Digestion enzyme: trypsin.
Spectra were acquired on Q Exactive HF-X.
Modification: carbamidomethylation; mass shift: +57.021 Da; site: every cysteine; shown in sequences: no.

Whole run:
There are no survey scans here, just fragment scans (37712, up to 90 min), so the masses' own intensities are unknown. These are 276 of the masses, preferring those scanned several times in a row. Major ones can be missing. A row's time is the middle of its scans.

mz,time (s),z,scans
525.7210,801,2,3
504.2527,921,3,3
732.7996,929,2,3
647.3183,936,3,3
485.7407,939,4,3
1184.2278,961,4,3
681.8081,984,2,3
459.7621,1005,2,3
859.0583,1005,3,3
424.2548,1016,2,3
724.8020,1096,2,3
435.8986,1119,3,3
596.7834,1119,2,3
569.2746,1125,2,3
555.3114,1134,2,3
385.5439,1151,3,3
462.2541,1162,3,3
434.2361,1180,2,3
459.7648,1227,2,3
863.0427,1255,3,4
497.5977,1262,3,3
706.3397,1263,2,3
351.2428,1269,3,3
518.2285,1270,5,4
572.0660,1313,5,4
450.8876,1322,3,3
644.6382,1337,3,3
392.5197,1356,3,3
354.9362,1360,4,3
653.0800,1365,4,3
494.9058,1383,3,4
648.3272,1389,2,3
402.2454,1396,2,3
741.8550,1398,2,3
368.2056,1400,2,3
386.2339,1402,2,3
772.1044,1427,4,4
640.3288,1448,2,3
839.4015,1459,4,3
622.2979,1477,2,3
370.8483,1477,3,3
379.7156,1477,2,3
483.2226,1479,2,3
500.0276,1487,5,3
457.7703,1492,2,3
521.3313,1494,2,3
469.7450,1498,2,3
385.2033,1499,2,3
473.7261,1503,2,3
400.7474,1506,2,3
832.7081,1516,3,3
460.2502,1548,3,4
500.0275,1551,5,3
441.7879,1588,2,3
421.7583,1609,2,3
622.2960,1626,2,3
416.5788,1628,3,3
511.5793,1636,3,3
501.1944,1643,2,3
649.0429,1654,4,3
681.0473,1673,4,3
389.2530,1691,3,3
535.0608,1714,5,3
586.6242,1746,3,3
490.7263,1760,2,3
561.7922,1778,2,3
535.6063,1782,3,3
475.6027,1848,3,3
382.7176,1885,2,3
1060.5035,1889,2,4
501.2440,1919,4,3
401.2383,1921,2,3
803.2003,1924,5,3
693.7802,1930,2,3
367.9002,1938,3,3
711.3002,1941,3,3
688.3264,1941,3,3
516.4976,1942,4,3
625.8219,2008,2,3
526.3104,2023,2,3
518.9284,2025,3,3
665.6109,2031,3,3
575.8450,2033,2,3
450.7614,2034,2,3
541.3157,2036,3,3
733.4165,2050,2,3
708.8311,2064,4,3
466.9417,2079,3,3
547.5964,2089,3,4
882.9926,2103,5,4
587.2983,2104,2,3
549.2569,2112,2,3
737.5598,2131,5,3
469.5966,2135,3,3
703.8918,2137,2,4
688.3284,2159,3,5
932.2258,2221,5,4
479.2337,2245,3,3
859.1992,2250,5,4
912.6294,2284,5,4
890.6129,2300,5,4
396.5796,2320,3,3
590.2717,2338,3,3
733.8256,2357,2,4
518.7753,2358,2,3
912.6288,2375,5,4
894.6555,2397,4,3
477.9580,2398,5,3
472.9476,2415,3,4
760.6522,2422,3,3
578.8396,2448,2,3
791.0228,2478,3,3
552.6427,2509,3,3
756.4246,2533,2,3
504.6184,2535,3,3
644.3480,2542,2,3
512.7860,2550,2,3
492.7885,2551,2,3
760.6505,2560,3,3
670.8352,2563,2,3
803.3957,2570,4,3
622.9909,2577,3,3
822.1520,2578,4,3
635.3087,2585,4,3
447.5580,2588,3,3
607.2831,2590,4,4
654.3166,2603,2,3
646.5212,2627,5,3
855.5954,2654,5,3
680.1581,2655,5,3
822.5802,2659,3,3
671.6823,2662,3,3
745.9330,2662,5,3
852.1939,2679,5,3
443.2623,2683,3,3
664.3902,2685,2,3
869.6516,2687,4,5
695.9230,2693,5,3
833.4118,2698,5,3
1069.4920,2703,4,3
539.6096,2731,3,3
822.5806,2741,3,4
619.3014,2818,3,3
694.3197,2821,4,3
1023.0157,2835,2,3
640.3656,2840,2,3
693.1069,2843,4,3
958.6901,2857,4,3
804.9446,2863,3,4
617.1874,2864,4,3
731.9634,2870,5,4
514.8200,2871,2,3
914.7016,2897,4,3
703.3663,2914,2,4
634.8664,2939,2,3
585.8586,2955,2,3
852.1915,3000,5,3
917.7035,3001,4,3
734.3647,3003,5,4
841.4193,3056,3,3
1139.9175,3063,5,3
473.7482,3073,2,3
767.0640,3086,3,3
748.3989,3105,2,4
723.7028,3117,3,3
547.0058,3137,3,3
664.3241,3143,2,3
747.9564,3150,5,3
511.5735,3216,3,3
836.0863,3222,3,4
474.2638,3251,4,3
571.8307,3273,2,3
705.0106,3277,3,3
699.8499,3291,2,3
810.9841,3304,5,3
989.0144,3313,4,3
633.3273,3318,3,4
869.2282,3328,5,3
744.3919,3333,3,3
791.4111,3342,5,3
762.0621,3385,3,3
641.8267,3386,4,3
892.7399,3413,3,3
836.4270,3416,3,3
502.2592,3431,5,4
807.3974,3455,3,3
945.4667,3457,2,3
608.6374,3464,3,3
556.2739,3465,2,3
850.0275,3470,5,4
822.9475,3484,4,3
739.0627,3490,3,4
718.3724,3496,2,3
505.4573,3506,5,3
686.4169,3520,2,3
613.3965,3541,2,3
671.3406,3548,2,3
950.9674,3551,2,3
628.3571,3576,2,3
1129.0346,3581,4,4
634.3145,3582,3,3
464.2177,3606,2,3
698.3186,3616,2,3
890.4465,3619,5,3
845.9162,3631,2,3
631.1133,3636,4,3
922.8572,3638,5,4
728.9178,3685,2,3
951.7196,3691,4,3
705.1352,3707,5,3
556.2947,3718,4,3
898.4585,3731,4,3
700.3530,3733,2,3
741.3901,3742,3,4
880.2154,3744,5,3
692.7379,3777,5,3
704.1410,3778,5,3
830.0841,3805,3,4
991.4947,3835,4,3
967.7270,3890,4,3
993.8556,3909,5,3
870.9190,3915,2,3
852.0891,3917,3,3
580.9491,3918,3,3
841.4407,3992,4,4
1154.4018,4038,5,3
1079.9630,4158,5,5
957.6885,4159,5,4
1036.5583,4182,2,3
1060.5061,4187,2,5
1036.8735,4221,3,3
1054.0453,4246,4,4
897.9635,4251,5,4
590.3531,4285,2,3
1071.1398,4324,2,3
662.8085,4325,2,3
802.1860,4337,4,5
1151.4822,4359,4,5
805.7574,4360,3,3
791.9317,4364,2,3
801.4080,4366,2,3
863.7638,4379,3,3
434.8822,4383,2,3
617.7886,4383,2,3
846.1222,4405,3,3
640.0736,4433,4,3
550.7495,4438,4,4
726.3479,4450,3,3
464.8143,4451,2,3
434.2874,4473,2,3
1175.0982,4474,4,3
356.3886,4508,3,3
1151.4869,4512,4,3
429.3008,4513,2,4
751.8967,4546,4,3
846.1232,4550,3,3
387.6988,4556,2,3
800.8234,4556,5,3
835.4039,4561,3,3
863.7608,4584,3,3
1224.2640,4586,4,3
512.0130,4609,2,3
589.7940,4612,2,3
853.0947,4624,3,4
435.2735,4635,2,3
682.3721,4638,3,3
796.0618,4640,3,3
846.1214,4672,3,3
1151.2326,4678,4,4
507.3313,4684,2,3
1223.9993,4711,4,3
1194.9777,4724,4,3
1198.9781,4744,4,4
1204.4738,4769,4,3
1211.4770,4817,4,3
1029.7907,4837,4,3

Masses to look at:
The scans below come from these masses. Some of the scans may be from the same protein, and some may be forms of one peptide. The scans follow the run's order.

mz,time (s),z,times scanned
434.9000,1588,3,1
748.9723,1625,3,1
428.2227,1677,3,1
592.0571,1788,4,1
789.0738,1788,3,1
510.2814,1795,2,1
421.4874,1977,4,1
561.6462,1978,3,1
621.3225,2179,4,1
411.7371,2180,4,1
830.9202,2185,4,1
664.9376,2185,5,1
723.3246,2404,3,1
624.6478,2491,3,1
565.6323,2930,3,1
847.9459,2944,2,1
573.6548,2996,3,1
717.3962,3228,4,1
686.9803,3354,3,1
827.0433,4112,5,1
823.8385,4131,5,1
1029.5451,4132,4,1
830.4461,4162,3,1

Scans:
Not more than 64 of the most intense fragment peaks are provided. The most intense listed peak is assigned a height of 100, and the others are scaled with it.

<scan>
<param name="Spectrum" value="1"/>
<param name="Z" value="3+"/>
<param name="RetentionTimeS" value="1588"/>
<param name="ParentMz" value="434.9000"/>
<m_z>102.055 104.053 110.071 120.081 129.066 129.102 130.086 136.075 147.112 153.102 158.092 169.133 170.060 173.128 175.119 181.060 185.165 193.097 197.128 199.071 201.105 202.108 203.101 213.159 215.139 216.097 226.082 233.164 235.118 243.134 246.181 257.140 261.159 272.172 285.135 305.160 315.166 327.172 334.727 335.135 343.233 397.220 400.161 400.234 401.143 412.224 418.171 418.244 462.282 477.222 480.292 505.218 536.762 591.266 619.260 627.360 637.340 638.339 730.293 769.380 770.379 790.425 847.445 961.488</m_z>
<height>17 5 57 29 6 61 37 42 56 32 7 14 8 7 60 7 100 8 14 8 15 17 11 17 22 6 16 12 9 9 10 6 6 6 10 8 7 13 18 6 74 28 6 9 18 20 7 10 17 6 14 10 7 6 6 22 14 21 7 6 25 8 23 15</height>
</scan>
Fragment annotation:
147.112 → y1
246.181 → y2
343.233 → y3
480.292 → y4
627.360 → y5
790.425 → y6
847.445 → y7
961.488 → y8
213.159 → b2
129.102 → y1-H2O
130.086 → y1-NH3
462.282 → y4-H2O
536.762 → y9-H2O++
185.165 → a2
169.133 → PV-CO internal
197.128 → PV internal
215.139 → IE-CO internal
235.118 → HP internal
243.134 → IE internal
257.140 → FH-CO internal
285.135 → FH internal
335.135 → NGY internal
505.218 → GYFH internal
102.055 → imm(E)
110.071 → imm(H)
120.081 → imm(F)
136.075 → imm(Y)
Ranking:
* VIENGYFHPVK: 99%

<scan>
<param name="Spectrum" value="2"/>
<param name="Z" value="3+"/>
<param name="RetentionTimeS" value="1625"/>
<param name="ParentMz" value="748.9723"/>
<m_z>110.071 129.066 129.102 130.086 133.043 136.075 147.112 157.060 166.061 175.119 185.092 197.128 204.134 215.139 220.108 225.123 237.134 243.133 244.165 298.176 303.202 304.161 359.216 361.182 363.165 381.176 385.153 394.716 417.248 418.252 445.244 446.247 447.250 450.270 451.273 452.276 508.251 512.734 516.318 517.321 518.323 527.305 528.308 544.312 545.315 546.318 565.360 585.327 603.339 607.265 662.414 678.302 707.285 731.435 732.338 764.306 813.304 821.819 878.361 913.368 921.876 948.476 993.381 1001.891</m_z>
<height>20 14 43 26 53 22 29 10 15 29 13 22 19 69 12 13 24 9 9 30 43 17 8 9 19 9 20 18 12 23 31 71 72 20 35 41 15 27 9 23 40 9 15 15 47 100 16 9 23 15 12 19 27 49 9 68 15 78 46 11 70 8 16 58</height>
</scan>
Fragment annotation:
175.119 → y1
304.161 → y2
512.734 → y7++
707.285 → y11++
764.306 → y12++
821.819 → y13++
878.361 → y14++
921.876 → y15++
1001.891 → y16++
243.133 → b2
813.304 → y13-NH3++
913.368 → y15-NH3++
993.381 → y16-NH3++
225.123 → b2-H2O
385.153 → b3-H2O
215.139 → a2
133.043 → imm(C(cam))
Ranking:
* EICSLDNGGCDQFCREER: 99%

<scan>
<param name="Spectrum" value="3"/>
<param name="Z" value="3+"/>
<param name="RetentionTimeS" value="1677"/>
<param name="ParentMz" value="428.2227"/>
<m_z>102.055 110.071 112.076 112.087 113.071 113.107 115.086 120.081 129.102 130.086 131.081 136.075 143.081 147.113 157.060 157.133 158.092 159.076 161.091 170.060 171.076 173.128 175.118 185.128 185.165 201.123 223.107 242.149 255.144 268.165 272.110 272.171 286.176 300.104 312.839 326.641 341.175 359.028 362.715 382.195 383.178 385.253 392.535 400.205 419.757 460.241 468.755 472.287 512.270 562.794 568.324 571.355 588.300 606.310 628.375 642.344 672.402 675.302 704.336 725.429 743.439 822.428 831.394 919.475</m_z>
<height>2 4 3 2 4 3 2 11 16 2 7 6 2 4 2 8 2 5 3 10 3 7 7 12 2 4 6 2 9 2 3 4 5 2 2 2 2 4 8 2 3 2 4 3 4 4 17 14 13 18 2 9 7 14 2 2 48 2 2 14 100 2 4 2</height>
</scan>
Fragment annotation:
175.118 → y1
568.324 → y4
362.715 → y5++
468.755 → y7++
512.270 → y8++
562.794 → y9++
606.310 → y10++
159.076 → b2
158.092 → y1-NH3
822.428 → y6-NH3
919.475 → y7-NH3
460.241 → y7-NH3++
131.081 → a2
112.087 → imm(R-NH3)
120.081 → imm(F)
Ranking:
* ASTSPDRVFFR: 99%

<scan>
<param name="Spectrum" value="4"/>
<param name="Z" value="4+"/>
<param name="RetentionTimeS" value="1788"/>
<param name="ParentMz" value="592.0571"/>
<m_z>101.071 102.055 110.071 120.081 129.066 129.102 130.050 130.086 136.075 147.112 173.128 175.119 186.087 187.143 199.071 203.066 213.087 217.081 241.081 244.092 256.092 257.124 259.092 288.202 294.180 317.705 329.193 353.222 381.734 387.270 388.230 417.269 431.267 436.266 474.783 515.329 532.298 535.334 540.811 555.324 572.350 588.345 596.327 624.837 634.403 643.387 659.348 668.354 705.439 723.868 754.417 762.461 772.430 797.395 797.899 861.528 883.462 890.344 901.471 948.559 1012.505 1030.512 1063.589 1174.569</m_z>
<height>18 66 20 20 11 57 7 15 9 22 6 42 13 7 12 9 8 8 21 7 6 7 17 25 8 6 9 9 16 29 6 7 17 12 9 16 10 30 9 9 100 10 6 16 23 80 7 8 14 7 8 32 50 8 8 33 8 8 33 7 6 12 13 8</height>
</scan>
Fragment annotation:
175.119 → y1
288.202 → y2
387.270 → y3
515.329 → y4
572.350 → y5
643.387 → y6
772.430 → y7
901.471 → y8
1030.512 → y9
1174.569 → y11
436.266 → b4
535.334 → b5
634.403 → b6
317.705 → b6++
705.439 → b7
353.222 → b7++
762.461 → b8
381.734 → b8++
861.528 → b9
431.267 → b9++
948.559 → b10
474.783 → b10++
1063.589 → b11
532.298 → b11++
596.327 → b12++
624.837 → b13++
668.354 → b14++
797.395 → b16++
555.324 → y5-NH3
754.417 → y7-H2O
883.462 → y8-H2O
1012.505 → y9-H2O
659.348 → b14-H2O++
723.868 → b15-H2O++
129.066 → AG internal
186.087 → QG internal
199.071 → SE-H2O internal
203.066 → SD internal
217.081 → SE internal
241.081 → EE-H2O internal
244.092 → DQ internal
257.124 → AGQ internal
259.092 → EE internal
101.071 → imm(Q)
102.055 → imm(E)
110.071 → imm(H)
797.899 → b16++ isotope
Ranking:
* KGHLVVAGVSDQGSEEEAGQVLR: 99%

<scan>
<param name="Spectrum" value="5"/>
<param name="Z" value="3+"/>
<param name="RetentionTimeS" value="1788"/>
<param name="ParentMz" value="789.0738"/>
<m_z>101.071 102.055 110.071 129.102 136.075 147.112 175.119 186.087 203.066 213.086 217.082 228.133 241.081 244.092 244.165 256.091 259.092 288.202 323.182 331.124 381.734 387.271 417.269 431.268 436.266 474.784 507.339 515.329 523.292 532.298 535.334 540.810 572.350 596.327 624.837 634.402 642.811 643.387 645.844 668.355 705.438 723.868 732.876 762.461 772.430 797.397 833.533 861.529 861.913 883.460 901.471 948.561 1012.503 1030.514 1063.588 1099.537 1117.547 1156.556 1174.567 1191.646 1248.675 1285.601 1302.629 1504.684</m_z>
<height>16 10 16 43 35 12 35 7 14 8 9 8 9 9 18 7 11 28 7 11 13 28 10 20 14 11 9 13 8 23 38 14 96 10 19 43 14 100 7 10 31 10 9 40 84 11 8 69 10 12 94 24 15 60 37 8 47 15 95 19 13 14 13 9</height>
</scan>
Same neutral mass as scan 4, at another charge and at about the same time. Recurring here: scan 4's y3, y4, y5, y6, y7, y8, y9 and y11.
Fragment annotation:
175.119 → y1
288.202 → y2
387.271 → y3
515.329 → y4
572.350 → y5
643.387 → y6
772.430 → y7
901.471 → y8
1030.514 → y9
1117.547 → y10
1174.567 → y11
1302.629 → y12
1504.684 → y14
323.182 → b3
436.266 → b4
535.334 → b5
634.402 → b6
705.438 → b7
762.461 → b8
381.734 → b8++
861.529 → b9
431.268 → b9++
948.561 → b10
474.784 → b10++
1063.588 → b11
532.298 → b11++
1191.646 → b12
596.327 → b12++
1248.675 → b13
624.837 → b13++
668.355 → b14++
732.876 → b15++
797.397 → b16++
861.913 → b17++
883.460 → y8-H2O
1012.503 → y9-H2O
1099.537 → y10-H2O
1156.556 → y11-H2O
1285.601 → y12-NH3
642.811 → y12-H2O++
523.292 → b11-H2O++
723.868 → b15-H2O++
507.339 → a5
833.533 → a9
186.087 → QG internal
203.066 → SD internal
217.082 → SE internal
228.133 → QV internal
241.081 → EE-H2O internal
244.092 → DQ internal
259.092 → EE internal
331.124 → SDQ internal
101.071 → imm(Q)
102.055 → imm(E)
110.071 → imm(H)
Ranking:
* KGHLVVAGVSDQGSEEEAGQVLR: 99%

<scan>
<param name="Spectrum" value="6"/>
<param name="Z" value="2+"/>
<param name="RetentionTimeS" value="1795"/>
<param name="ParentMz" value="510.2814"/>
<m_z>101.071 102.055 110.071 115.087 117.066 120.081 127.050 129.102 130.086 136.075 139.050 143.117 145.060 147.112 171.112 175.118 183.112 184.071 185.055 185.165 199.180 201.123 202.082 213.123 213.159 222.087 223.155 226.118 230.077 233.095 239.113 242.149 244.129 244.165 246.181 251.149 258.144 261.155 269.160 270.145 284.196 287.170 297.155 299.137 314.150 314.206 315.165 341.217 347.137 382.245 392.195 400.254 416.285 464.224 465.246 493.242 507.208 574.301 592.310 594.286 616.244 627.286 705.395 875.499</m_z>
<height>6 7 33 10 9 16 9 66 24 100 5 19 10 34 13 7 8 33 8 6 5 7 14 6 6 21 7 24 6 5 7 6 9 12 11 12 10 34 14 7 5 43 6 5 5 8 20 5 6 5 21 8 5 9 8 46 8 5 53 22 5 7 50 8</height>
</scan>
Fragment annotation:
147.112 → y1
261.155 → y2
392.195 → y3
493.242 → y4
592.310 → y5
705.395 → y6
875.499 → y8
145.060 → b2
202.082 → b3
315.165 → b4
129.102 → y1-H2O
130.086 → y1-NH3
244.129 → y2-NH3
574.301 → y5-H2O
127.050 → b2-H2O
184.071 → b3-H2O
297.155 → b4-H2O
117.066 → a2
287.170 → a4
258.144 → SGL internal
284.196 → GLI internal
314.206 → IVT internal
347.137 → TMN internal
Ranking:
* GSGLIVTMNK: 99%

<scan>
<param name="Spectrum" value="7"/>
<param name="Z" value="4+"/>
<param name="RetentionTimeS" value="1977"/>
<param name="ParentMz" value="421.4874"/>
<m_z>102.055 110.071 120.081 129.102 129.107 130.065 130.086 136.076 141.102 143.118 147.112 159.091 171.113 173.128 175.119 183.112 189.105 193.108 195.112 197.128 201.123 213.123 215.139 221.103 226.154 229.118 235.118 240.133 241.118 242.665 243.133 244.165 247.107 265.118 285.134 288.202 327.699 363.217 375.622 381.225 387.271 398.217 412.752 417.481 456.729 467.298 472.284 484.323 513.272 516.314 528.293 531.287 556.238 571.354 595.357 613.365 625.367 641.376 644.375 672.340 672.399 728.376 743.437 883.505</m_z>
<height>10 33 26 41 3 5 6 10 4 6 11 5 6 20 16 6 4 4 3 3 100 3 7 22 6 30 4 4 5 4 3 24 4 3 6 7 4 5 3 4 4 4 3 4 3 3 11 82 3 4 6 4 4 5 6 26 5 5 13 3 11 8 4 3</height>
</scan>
Fragment annotation:
147.112 → y1
244.165 → y2
381.225 → y3
528.293 → y4
641.376 → y5
883.505 → y7
672.340 → b5
129.102 → y1-H2O
130.086 → y1-NH3
226.154 → y2-H2O
363.217 → y3-H2O
240.133 → b2-H2O
241.118 → b2-NH3
556.238 → b4-NH3
456.729 → b7-NH3++
513.272 → b8-NH3++
398.217 → LFH internal
102.055 → imm(E)
110.071 → imm(H)
120.081 → imm(F)
159.091 → imm(W)
Ranking:
* KEWEVKEILFHPK: 99%

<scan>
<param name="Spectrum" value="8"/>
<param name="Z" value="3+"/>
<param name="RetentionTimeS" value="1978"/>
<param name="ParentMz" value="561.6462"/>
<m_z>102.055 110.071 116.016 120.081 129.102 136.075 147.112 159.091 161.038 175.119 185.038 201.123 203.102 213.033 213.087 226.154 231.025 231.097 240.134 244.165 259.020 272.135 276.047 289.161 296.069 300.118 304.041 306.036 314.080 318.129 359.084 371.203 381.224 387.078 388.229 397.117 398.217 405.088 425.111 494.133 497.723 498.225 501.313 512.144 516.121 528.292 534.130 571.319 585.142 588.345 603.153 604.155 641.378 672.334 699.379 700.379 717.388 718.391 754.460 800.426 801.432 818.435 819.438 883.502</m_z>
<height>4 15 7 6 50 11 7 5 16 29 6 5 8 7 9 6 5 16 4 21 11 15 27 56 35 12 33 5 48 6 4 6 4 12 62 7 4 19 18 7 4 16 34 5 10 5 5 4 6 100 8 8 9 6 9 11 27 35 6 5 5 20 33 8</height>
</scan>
Same neutral mass as scan 7, in a different charge state and at about the same time. Shared peaks include scan 7's b5, y1, y2, y3, y4, y5 and y7.
Fragment annotation:
147.112 → y1
244.165 → y2
381.224 → y3
528.292 → y4
641.378 → y5
754.460 → y6
883.502 → y7
672.334 → b5
800.426 → b6
129.102 → y1-H2O
226.154 → y2-H2O
240.134 → b2-H2O
102.055 → imm(E)
110.071 → imm(H)
120.081 → imm(F)
159.091 → imm(W)
801.432 → b6 isotope
Ranking:
* KEWEVKEILFHPK: 90%

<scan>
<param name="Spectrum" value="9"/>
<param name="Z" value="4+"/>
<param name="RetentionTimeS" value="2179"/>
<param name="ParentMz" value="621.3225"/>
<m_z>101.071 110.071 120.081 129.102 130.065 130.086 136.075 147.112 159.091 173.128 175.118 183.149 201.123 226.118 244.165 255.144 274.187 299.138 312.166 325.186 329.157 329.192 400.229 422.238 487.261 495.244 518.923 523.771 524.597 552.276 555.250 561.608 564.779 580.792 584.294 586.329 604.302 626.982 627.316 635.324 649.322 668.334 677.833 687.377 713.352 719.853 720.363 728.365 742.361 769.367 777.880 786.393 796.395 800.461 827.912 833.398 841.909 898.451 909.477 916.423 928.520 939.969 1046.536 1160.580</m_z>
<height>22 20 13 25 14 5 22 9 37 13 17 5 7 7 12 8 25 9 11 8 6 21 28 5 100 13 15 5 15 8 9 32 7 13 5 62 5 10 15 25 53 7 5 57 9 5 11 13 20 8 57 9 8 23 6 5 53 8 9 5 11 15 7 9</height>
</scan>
Fragment annotation:
175.118 → y1
329.192 → y3
400.229 → y4
487.261 → y5
586.329 → y6
687.377 → y7
800.461 → y8
928.520 → y9
329.157 → b3
555.250 → b5
668.334 → b6
796.395 → b7
909.477 → b8
1046.536 → b9
523.771 → b9++
1160.580 → b10
580.792 → b10++
649.322 → b11++
742.361 → b12++
495.244 → b12+++
777.880 → b13++
518.923 → b13+++
841.909 → b14++
561.608 → b14+++
898.451 → b15++
255.144 → y2-NH3
312.166 → y3-NH3
769.367 → b13-NH3++
833.398 → b14-NH3++
939.969 → b16-H2O++
173.128 → TV-CO internal
201.123 → TV internal
226.118 → AGP internal
101.071 → imm(Q)
110.071 → imm(H)
159.091 → imm(W)
Ranking:
* DGRPEIQLHNHWAQLTVSAGPR: 99%

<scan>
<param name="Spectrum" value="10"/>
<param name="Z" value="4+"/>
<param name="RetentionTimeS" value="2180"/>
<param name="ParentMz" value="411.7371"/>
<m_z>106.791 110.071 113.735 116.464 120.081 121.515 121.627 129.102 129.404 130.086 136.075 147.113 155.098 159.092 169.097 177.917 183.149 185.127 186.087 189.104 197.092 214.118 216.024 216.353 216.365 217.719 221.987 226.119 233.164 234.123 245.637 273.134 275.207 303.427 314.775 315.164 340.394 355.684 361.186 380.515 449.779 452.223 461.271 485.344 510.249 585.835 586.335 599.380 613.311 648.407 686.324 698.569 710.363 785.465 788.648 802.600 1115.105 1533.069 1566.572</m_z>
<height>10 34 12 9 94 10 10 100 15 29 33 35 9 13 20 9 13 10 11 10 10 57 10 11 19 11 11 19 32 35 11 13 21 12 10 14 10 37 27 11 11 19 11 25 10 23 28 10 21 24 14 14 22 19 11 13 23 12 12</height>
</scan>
Fragment annotation:
147.113 → y1
275.207 → y2
485.344 → y4
648.407 → y5
785.465 → y6
449.779 → y7++
585.835 → y10++
214.118 → b2
361.186 → b3
129.102 → y1-H2O
130.086 → y1-NH3
197.092 → b2-NH3
315.164 → SNL internal
452.223 → SNLH internal
110.071 → imm(H)
120.081 → imm(F)
136.075 → imm(Y)
586.335 → y10++ isotope
Ranking:
* VNFLASNLHYPLKK: 99%

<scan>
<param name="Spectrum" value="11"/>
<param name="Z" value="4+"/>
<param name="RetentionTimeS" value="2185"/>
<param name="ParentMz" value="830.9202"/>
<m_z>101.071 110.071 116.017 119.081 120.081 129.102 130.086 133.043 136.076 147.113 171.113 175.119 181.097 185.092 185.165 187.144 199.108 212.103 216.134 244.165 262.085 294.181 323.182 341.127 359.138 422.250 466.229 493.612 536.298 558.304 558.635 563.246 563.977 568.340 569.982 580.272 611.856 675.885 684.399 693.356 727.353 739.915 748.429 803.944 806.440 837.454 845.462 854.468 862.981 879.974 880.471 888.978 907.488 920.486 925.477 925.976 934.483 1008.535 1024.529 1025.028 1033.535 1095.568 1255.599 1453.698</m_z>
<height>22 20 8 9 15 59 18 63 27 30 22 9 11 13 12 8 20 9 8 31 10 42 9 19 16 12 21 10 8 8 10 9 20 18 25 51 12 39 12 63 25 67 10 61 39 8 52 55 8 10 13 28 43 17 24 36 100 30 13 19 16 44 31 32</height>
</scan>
Fragment annotation:
147.113 → y1
294.181 → y2
466.229 → y4
580.272 → y5
693.356 → y6
806.440 → y7
907.488 → y8
1008.535 → y9
1095.568 → y10
1255.599 → y11
1453.698 → y13
727.353 → y13++
323.182 → b3
422.250 → b4
568.340 → b10++
611.856 → b11++
675.885 → b12++
739.915 → b13++
493.612 → b13+++
803.944 → b14++
536.298 → b14+++
854.468 → b15++
569.982 → b15+++
934.483 → b16++
1033.535 → b18++
129.102 → y1-H2O
130.086 → y1-NH3
563.246 → y5-NH3
845.462 → b15-H2O++
925.477 → b16-H2O++
925.976 → b16-NH3++
1024.529 → b18-H2O++
1025.028 → b18-NH3++
171.113 → PT-CO internal
181.097 → PT-H2O internal
199.108 → PT internal
262.085 → TC internal
341.127 → TCP-H2O internal
359.138 → TCP internal
101.071 → imm(Q)
110.071 → imm(H)
120.081 → imm(F)
133.043 → imm(C(cam))
Ranking:
* KGHVLFRPTVSQQQTCPTCSTTLLNGDFK: 99%

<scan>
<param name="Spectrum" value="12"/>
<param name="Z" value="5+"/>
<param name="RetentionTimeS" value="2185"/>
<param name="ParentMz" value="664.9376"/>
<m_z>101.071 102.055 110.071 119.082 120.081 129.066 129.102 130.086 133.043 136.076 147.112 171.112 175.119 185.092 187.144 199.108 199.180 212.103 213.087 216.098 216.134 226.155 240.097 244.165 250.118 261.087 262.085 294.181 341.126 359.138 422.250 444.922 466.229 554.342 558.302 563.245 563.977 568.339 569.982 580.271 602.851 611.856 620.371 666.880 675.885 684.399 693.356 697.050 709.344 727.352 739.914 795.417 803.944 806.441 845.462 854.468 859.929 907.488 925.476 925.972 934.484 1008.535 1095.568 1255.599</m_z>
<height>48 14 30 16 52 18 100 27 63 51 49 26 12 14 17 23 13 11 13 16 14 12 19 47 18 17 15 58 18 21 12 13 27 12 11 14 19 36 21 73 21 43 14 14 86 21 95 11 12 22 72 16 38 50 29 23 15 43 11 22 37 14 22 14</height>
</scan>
The same neutral mass as scan 11, in a different charge state and at about the same time. Shared peaks include that scan's y5, y6, y7, y8, y9, y10, y11 and y13++.
Fragment annotation:
147.112 → y1
294.181 → y2
466.229 → y4
580.271 → y5
693.356 → y6
806.441 → y7
907.488 → y8
1008.535 → y9
1095.568 → y10
1255.599 → y11
727.352 → y13++
422.250 → b4
568.339 → b10++
611.856 → b11++
675.885 → b12++
739.914 → b13++
803.944 → b14++
854.468 → b15++
569.982 → b15+++
934.484 → b16++
129.102 → y1-H2O
130.086 → y1-NH3
563.245 → y5-NH3
602.851 → b11-H2O++
666.880 → b12-H2O++
845.462 → b15-H2O++
925.476 → b16-H2O++
925.972 → b16-NH3++
171.112 → PT-CO internal
199.108 → PT internal
216.098 → SQ internal
262.085 → TC internal
341.126 → TCP-H2O internal
359.138 → TCP internal
101.071 → imm(Q)
110.071 → imm(H)
120.081 → imm(F)
133.043 → imm(C(cam))
Ranking:
* KGHVLFRPTVSQQQTCPTCSTTLLNGDFK: 99%

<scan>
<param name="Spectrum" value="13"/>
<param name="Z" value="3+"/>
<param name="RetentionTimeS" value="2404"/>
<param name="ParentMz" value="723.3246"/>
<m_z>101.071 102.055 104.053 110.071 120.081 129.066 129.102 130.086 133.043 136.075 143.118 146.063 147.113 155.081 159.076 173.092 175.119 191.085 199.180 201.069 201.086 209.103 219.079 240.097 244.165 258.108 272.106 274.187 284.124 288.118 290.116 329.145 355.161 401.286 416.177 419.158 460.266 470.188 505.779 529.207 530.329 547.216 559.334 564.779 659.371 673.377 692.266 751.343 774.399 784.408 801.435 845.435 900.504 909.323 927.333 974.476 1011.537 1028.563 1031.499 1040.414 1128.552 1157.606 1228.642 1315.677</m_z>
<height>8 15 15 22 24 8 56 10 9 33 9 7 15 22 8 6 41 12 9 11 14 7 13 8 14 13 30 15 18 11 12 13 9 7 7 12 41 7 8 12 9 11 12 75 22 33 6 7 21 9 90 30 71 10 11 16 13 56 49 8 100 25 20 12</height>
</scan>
Fragment annotation:
175.119 → y1
401.286 → y3
530.329 → y4
659.371 → y5
774.399 → y6
845.435 → y7
974.476 → y8
1031.499 → y9
1128.552 → y10
564.779 → y10++
547.216 → b4
927.333 → b7
1040.414 → b8
529.207 → b4-H2O
692.266 → b5-H2O
909.323 → b7-H2O
102.055 → a1
240.097 → GEA-H2O internal
258.108 → GEA internal
284.124 → PGE internal
355.161 → PGEA internal
470.188 → PGEAD internal
133.043 → imm(C(cam))
136.075 → imm(Y)
Ranking:
* ECKEYCGIPGEADEELLR: 99%
Probable co-eluting peptide: MSAEQVQNVWVR [z=2] - b2 219.079, y2 274.187, b3 290.116, b4 419.158, y3 460.266, y4 559.334, y5 673.377, y6 801.435, y7 900.504, y8 1028.563, y9 1157.606, y10 1228.642, y11 1315.677

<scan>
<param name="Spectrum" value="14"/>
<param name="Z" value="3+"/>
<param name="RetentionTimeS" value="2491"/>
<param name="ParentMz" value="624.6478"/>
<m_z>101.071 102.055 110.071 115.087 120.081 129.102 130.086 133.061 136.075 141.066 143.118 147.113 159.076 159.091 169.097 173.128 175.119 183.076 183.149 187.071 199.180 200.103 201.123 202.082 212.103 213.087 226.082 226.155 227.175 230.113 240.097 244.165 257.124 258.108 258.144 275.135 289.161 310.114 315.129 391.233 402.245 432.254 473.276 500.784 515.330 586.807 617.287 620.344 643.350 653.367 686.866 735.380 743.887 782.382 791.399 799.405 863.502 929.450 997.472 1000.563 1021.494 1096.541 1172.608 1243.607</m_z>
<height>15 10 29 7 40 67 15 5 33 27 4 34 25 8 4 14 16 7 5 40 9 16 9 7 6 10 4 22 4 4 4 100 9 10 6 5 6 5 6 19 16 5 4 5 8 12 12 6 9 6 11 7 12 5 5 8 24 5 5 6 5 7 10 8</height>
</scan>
Fragment annotation:
147.113 → y1
244.165 → y2
391.233 → y3
653.367 → y5
863.502 → y7
432.254 → y7++
1000.563 → y8
500.784 → y8++
1172.608 → y10
586.807 → y10++
643.350 → y11++
686.866 → y12++
743.887 → y13++
187.071 → b2
258.108 → b3
129.102 → y1-H2O
130.086 → y1-NH3
226.155 → y2-H2O
473.276 → y4-NH3
735.380 → y13-NH3++
799.405 → y14-NH3++
240.097 → b3-H2O
159.076 → a2
230.113 → a3
173.128 → SL-CO internal
200.103 → AQ internal
201.123 → SL internal
202.082 → NS internal
258.144 → SLG internal
310.114 → GDH internal
315.129 → DAQ internal
620.344 → PLYVF internal
101.071 → imm(Q)
110.071 → imm(H)
120.081 → imm(F)
136.075 → imm(Y)
Ranking:
* ADAQNSLGDHPLYVFPK: 99%

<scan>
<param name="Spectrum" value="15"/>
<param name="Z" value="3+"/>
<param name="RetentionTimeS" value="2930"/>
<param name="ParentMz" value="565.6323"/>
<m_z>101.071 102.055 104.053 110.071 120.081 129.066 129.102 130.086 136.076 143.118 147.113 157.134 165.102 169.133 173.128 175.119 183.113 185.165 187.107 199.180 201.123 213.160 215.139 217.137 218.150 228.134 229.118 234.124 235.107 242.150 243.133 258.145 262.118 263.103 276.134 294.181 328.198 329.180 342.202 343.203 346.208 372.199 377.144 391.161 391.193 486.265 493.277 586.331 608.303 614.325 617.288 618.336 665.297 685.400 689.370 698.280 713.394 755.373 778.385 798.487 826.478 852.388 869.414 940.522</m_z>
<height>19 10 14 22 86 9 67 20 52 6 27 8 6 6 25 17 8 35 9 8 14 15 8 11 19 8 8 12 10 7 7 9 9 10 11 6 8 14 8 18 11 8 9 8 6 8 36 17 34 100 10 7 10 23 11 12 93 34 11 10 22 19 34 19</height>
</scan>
Fragment annotation:
147.113 → y1
218.150 → y2
346.208 → y3
493.277 → y4
608.303 → y5
755.373 → y6
869.414 → y7
129.066 → b2
372.199 → b4
614.325 → b6
713.394 → b7
826.478 → b8
940.522 → b9
129.102 → y1-H2O
130.086 → y1-NH3
201.123 → y2-NH3
328.198 → y3-H2O
329.180 → y3-NH3
852.388 → y7-NH3
101.071 → a2
586.331 → a6
685.400 → a7
798.487 → a8
185.165 → VL-CO internal
213.160 → VL internal
215.139 → LE-CO internal
228.134 → LN internal
229.118 → EV internal
234.124 → NF-CO internal
235.107 → FD-CO internal
243.133 → LE internal
262.118 → NF internal
263.103 → FD internal
276.134 → FQ internal
342.202 → LEV internal
377.144 → NFD internal
391.161 → DFQ internal
486.265 → SRLE internal
102.055 → imm(E)
120.081 → imm(F)
Ranking:
* GASRLEVLNFDFQAK: 99%

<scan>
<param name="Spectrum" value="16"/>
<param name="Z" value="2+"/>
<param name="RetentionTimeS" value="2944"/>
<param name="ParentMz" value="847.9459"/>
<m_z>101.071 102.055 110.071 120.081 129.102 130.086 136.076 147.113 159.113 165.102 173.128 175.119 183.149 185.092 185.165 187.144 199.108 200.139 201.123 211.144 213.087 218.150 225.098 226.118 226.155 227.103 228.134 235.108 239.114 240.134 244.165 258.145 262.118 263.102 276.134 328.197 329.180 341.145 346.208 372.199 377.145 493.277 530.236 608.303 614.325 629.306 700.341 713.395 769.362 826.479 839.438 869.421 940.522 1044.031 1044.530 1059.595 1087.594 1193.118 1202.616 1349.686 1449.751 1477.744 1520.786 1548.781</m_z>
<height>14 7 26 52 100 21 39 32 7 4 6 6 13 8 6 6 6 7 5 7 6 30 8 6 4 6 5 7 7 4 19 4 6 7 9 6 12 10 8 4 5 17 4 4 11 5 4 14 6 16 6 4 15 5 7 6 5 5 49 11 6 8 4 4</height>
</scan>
Same neutral mass as scan 15, in a different charge state and at about the same time. The peaks in common include that scan's b8, b9, y1, y2, y3, y4, y5 and y7.
Fragment annotation:
147.113 → y1
218.150 → y2
346.208 → y3
493.277 → y4
608.303 → y5
869.421 → y7
372.199 → b4
614.325 → b6
713.395 → b7
826.479 → b8
940.522 → b9
1087.594 → b10
1202.616 → b11
1349.686 → b12
1477.744 → b13
1548.781 → b14
129.102 → y1-H2O
130.086 → y1-NH3
200.139 → y2-H2O
201.123 → y2-NH3
328.197 → y3-H2O
329.180 → y3-NH3
101.071 → a2
1059.595 → a10
1449.751 → a13
1520.786 → a14
839.438 → prec-NH3++
228.134 → LN internal
235.108 → FD-CO internal
262.118 → NF internal
263.102 → FD internal
276.134 → FQ internal
377.145 → NFD internal
102.055 → imm(E)
120.081 → imm(F)
Ranking:
* GASRLEVLNFDFQAK: 99%

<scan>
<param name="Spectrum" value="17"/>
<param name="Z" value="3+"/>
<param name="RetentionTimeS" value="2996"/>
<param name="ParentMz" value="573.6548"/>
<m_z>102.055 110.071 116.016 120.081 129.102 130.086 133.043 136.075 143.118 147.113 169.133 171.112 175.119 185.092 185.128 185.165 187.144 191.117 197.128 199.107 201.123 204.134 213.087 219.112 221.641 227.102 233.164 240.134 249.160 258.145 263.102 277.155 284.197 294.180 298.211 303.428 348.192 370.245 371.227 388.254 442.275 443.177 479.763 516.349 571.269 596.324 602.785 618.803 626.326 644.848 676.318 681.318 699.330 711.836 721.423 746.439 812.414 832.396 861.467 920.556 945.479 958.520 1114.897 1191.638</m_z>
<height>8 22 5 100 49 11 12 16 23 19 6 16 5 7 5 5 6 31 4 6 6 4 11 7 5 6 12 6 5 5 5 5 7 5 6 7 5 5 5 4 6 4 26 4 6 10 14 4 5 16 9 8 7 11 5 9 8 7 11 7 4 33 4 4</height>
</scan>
Fragment annotation:
147.113 → y1
294.180 → y2
204.134 → y3++
721.423 → y6
1191.638 → y11
596.324 → y11++
644.848 → y12++
171.112 → b2
284.197 → b3
129.102 → y1-H2O
130.086 → y1-NH3
277.155 → y2-NH3
143.118 → a2
371.227 → EKI internal
102.055 → imm(E)
120.081 → imm(F)
Ranking:
* AVLFPDGQAVGEKIFK: 99%

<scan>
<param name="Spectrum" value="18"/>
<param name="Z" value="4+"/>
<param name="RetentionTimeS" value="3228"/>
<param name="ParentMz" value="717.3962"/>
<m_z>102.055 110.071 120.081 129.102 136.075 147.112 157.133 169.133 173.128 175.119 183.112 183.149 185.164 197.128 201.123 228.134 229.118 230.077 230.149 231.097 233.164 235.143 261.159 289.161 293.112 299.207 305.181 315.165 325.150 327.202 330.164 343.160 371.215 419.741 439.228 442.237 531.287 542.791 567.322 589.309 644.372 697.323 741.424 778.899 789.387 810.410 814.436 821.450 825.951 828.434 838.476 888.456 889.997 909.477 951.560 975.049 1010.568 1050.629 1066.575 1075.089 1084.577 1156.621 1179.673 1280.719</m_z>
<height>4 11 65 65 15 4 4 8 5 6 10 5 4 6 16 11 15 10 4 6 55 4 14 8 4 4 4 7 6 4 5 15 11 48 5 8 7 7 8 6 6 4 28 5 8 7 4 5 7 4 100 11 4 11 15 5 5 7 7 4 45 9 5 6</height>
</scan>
Fragment annotation:
175.119 → y1
289.161 → y2
531.287 → y4
644.372 → y5
741.424 → y6
371.215 → y6++
838.476 → y7
419.741 → y7++
951.560 → y8
1050.629 → y9
1179.673 → y10
1280.719 → y11
821.450 → y22+++
261.159 → b2
889.997 → y16-H2O++
233.164 → a2
201.123 → EV-CO internal
229.118 → EV internal
230.149 → TK internal
231.097 → TE internal
330.164 → TEV internal
102.055 → imm(E)
110.071 → imm(H)
120.081 → imm(F)
Ranking:
* LFSGSNTLHLVSTTKTEVIPPLIENR: 90%

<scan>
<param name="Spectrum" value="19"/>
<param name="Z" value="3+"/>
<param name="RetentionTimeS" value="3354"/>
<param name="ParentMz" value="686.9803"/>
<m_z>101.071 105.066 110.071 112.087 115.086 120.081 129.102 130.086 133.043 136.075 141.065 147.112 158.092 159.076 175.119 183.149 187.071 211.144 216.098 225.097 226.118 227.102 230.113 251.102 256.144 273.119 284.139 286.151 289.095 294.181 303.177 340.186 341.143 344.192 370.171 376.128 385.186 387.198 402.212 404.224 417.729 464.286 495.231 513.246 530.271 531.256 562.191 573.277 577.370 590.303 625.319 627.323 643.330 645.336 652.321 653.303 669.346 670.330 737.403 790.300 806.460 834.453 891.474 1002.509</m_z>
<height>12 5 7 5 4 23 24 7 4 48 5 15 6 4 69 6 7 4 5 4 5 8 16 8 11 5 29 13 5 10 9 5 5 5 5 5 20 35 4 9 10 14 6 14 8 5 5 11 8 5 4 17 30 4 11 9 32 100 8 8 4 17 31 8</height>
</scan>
Fragment annotation:
147.112 → y1
294.181 → y2
464.286 → y4
577.370 → y5
737.403 → y6
834.453 → y7
417.729 → y7++
891.474 → y8
187.071 → b2
562.191 → b5
790.300 → b7
129.102 → y1-H2O
130.086 → y1-NH3
1002.509 → y9-NH3
159.076 → a2
273.119 → SQG internal
370.171 → SQGP internal
376.128 → SCQ internal
101.071 → imm(Q)
120.081 → imm(F)
133.043 → imm(C(cam))
136.075 → imm(Y)
Ranking:
* ADSCQLDYSQGPCLGLFK: 99%

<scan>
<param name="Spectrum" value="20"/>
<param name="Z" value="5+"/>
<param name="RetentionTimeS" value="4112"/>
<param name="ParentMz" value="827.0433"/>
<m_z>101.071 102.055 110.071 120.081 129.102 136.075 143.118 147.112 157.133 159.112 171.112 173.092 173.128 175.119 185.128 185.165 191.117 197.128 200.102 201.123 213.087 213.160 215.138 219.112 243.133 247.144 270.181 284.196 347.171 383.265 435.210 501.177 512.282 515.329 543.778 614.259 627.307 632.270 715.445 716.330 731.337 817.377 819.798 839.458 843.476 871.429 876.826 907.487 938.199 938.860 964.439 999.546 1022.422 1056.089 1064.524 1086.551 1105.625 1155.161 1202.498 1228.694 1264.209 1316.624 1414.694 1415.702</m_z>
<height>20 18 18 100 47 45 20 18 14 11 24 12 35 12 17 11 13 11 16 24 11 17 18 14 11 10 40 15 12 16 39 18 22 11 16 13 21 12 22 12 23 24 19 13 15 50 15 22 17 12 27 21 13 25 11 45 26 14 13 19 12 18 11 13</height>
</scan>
Fragment annotation:
175.119 → y1
1086.551 → y9
543.778 → y9++
907.487 → y16++
999.546 → y18++
1056.089 → y19++
1105.625 → y20++
1155.161 → y21++
1228.694 → y22++
1264.209 → y23++
876.826 → y24+++
938.199 → y26+++
632.270 → b6
731.337 → b7
213.087 → b2-CH4SO
501.177 → b5-H2O
614.259 → b6-H2O
1202.498 → b12-H2O
102.055 → a1
270.181 → GLV internal
284.196 → VAL internal
383.265 → VVIA internal
101.071 → imm(Q)
110.071 → imm(H)
120.081 → imm(F)
Ranking:
* EM[Oxidation]QGGLVGSDETVALTAFVVIALHHGLAVLPDKNSEQLR: 90%

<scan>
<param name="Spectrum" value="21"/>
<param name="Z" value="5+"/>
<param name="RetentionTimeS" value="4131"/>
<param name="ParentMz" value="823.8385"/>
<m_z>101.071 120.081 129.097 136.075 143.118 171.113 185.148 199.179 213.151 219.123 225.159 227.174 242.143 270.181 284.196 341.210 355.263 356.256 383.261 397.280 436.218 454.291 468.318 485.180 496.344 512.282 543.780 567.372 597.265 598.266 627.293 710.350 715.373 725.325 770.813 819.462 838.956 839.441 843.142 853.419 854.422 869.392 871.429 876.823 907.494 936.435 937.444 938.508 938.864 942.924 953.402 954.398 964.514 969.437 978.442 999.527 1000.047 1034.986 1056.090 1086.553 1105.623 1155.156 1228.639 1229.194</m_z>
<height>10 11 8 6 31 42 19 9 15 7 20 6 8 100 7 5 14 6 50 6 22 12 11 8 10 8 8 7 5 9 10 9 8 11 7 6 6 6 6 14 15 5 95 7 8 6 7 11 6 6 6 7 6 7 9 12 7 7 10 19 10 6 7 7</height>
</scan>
Relative to scan 20, the neutral mass is about 16.02 Da lighter. Shared peaks include that scan's y9, y9++, y16++, y19++, y20++, y21++ and y24+++.
Fragment annotation:
1086.553 → y9
543.780 → y9++
838.956 → y15++
907.494 → y16++
1056.090 → y19++
1105.623 → y20++
1155.156 → y21++
819.462 → y22+++
843.142 → y23+++
876.823 → y24+++
485.180 → b5-H2O
598.266 → b6-H2O
101.071 → imm(Q)
120.081 → imm(F)
Ranking:
* EMQGGLVGSDETVALTAFVVIALHHGLAVLPDKNSEQLR: 60%
* none of these: 40%

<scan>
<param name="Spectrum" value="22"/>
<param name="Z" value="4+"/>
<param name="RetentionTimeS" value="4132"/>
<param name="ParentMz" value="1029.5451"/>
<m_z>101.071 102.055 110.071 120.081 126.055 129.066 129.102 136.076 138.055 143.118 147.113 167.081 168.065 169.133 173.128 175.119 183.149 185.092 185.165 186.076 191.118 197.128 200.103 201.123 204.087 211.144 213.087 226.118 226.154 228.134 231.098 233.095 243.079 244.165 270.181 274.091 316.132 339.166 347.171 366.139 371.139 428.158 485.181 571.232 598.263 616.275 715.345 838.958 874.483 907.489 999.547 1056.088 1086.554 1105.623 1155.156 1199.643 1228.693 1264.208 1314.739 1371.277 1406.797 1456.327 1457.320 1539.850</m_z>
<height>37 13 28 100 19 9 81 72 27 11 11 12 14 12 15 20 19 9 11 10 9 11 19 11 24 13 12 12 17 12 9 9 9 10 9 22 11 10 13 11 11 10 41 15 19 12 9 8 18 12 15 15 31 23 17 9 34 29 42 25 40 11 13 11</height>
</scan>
Compared with scan 20, the neutral mass is about 16.03 Da lighter. The peaks in common include that scan's y9, y16++, y18++, y19++, y20++, y21++, y22++ and y23++.
Fragment annotation:
175.119 → y1
1086.554 → y9
1199.643 → y10
1539.850 → y14
838.958 → y15++
907.489 → y16++
999.547 → y18++
1056.088 → y19++
1105.623 → y20++
1155.156 → y21++
1228.693 → y22++
1264.208 → y23++
1314.739 → y24++
1371.277 → y25++
1406.797 → y26++
1456.327 → y27++
616.275 → b6
715.345 → b7
243.079 → b2-H2O
371.139 → b3-H2O
428.158 → b4-H2O
485.181 → b5-H2O
598.263 → b6-H2O
102.055 → a1
233.095 → a2
173.128 → TV-CO internal
183.149 → LP-CO internal
185.092 → PD-CO internal
201.123 → TV internal
211.144 → LP internal
213.087 → PD internal
228.134 → GGL internal
231.098 → ET internal
270.181 → GLV internal
101.071 → imm(Q)
110.071 → imm(H)
120.081 → imm(F)
Ranking:
* EMQGGLVGSDETVALTAFVVIALHHGLAVLPDKNSEQLR: 99%

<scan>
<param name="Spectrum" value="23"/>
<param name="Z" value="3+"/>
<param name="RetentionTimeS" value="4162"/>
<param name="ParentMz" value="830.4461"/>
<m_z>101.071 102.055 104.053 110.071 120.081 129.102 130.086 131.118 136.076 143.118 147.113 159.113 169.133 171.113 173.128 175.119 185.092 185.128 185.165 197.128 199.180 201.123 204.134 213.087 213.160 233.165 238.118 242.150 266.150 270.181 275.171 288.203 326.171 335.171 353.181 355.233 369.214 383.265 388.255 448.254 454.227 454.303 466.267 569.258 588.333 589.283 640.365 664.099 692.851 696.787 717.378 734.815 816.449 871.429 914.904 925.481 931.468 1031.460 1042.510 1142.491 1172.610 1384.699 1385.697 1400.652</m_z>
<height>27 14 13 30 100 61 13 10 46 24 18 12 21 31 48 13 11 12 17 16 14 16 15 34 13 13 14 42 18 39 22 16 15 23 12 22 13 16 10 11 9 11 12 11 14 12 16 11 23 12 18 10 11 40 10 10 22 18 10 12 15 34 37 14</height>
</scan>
Fragment annotation:
147.113 → y1
204.134 → y2
275.171 → y3
388.255 → y4
588.333 → y6
717.378 → y7
816.449 → y8
931.468 → y9
1172.610 → y11
1384.699 → y13
692.851 → y13++
925.481 → y18++
242.150 → b2
355.233 → b3
454.303 → b4
640.365 → b6
129.102 → y1-H2O
130.086 → y1-NH3
1042.510 → y10-NH3
266.150 → APP internal
326.171 → LPD internal
353.181 → PPAS internal
369.214 → PASL internal
454.227 → PDLQ internal
466.267 → PPASL internal
569.258 → PDLQD internal
101.071 → imm(Q)
102.055 → imm(E)
1385.697 → y13 isotope
Ranking:
* LQLVDAPPASLPDLQDVEEALAGK: 99%
Probable co-eluting peptide: GLVLIAFSQYLQQCPFDEHVK [z=3] - b2 171.113, b3 270.181, b4 383.265, y7 871.429, y8 1031.460

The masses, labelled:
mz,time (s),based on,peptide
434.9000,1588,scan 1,VIENGYFHPVK
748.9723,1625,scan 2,EICSLDNGGCDQFCREER
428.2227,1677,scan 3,ASTSPDRVFFR
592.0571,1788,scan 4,KGHLVVAGVSDQGSEEEAGQVLR
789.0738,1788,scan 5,KGHLVVAGVSDQGSEEEAGQVLR
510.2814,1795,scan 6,GSGLIVTMNK
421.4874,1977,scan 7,KEWEVKEILFHPK
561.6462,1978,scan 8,KEWEVKEILFHPK
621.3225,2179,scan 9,DGRPEIQLHNHWAQLTVSAGPR
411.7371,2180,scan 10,VNFLASNLHYPLKK
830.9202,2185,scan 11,KGHVLFRPTVSQQQTCPTCSTTLLNGDFK
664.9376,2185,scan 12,KGHVLFRPTVSQQQTCPTCSTTLLNGDFK
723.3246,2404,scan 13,ECKEYCGIPGEADEELLR
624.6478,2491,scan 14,ADAQNSLGDHPLYVFPK
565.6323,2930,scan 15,GASRLEVLNFDFQAK
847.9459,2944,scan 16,GASRLEVLNFDFQAK
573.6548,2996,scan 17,AVLFPDGQAVGEKIFK
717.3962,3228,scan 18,LFSGSNTLHLVSTTKTEVIPPLIENR
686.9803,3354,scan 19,ADSCQLDYSQGPCLGLFK
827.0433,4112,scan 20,EM[Oxidation]QGGLVGSDETVALTAFVVIALHHGLAVLPDKNSEQLR
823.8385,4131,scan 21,EMQGGLVGSDETVALTAFVVIALHHGLAVLPDKNSEQLR (uncertain)
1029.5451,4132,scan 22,EMQGGLVGSDETVALTAFVVIALHHGLAVLPDKNSEQLR
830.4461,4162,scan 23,LQLVDAPPASLPDLQDVEEALAGK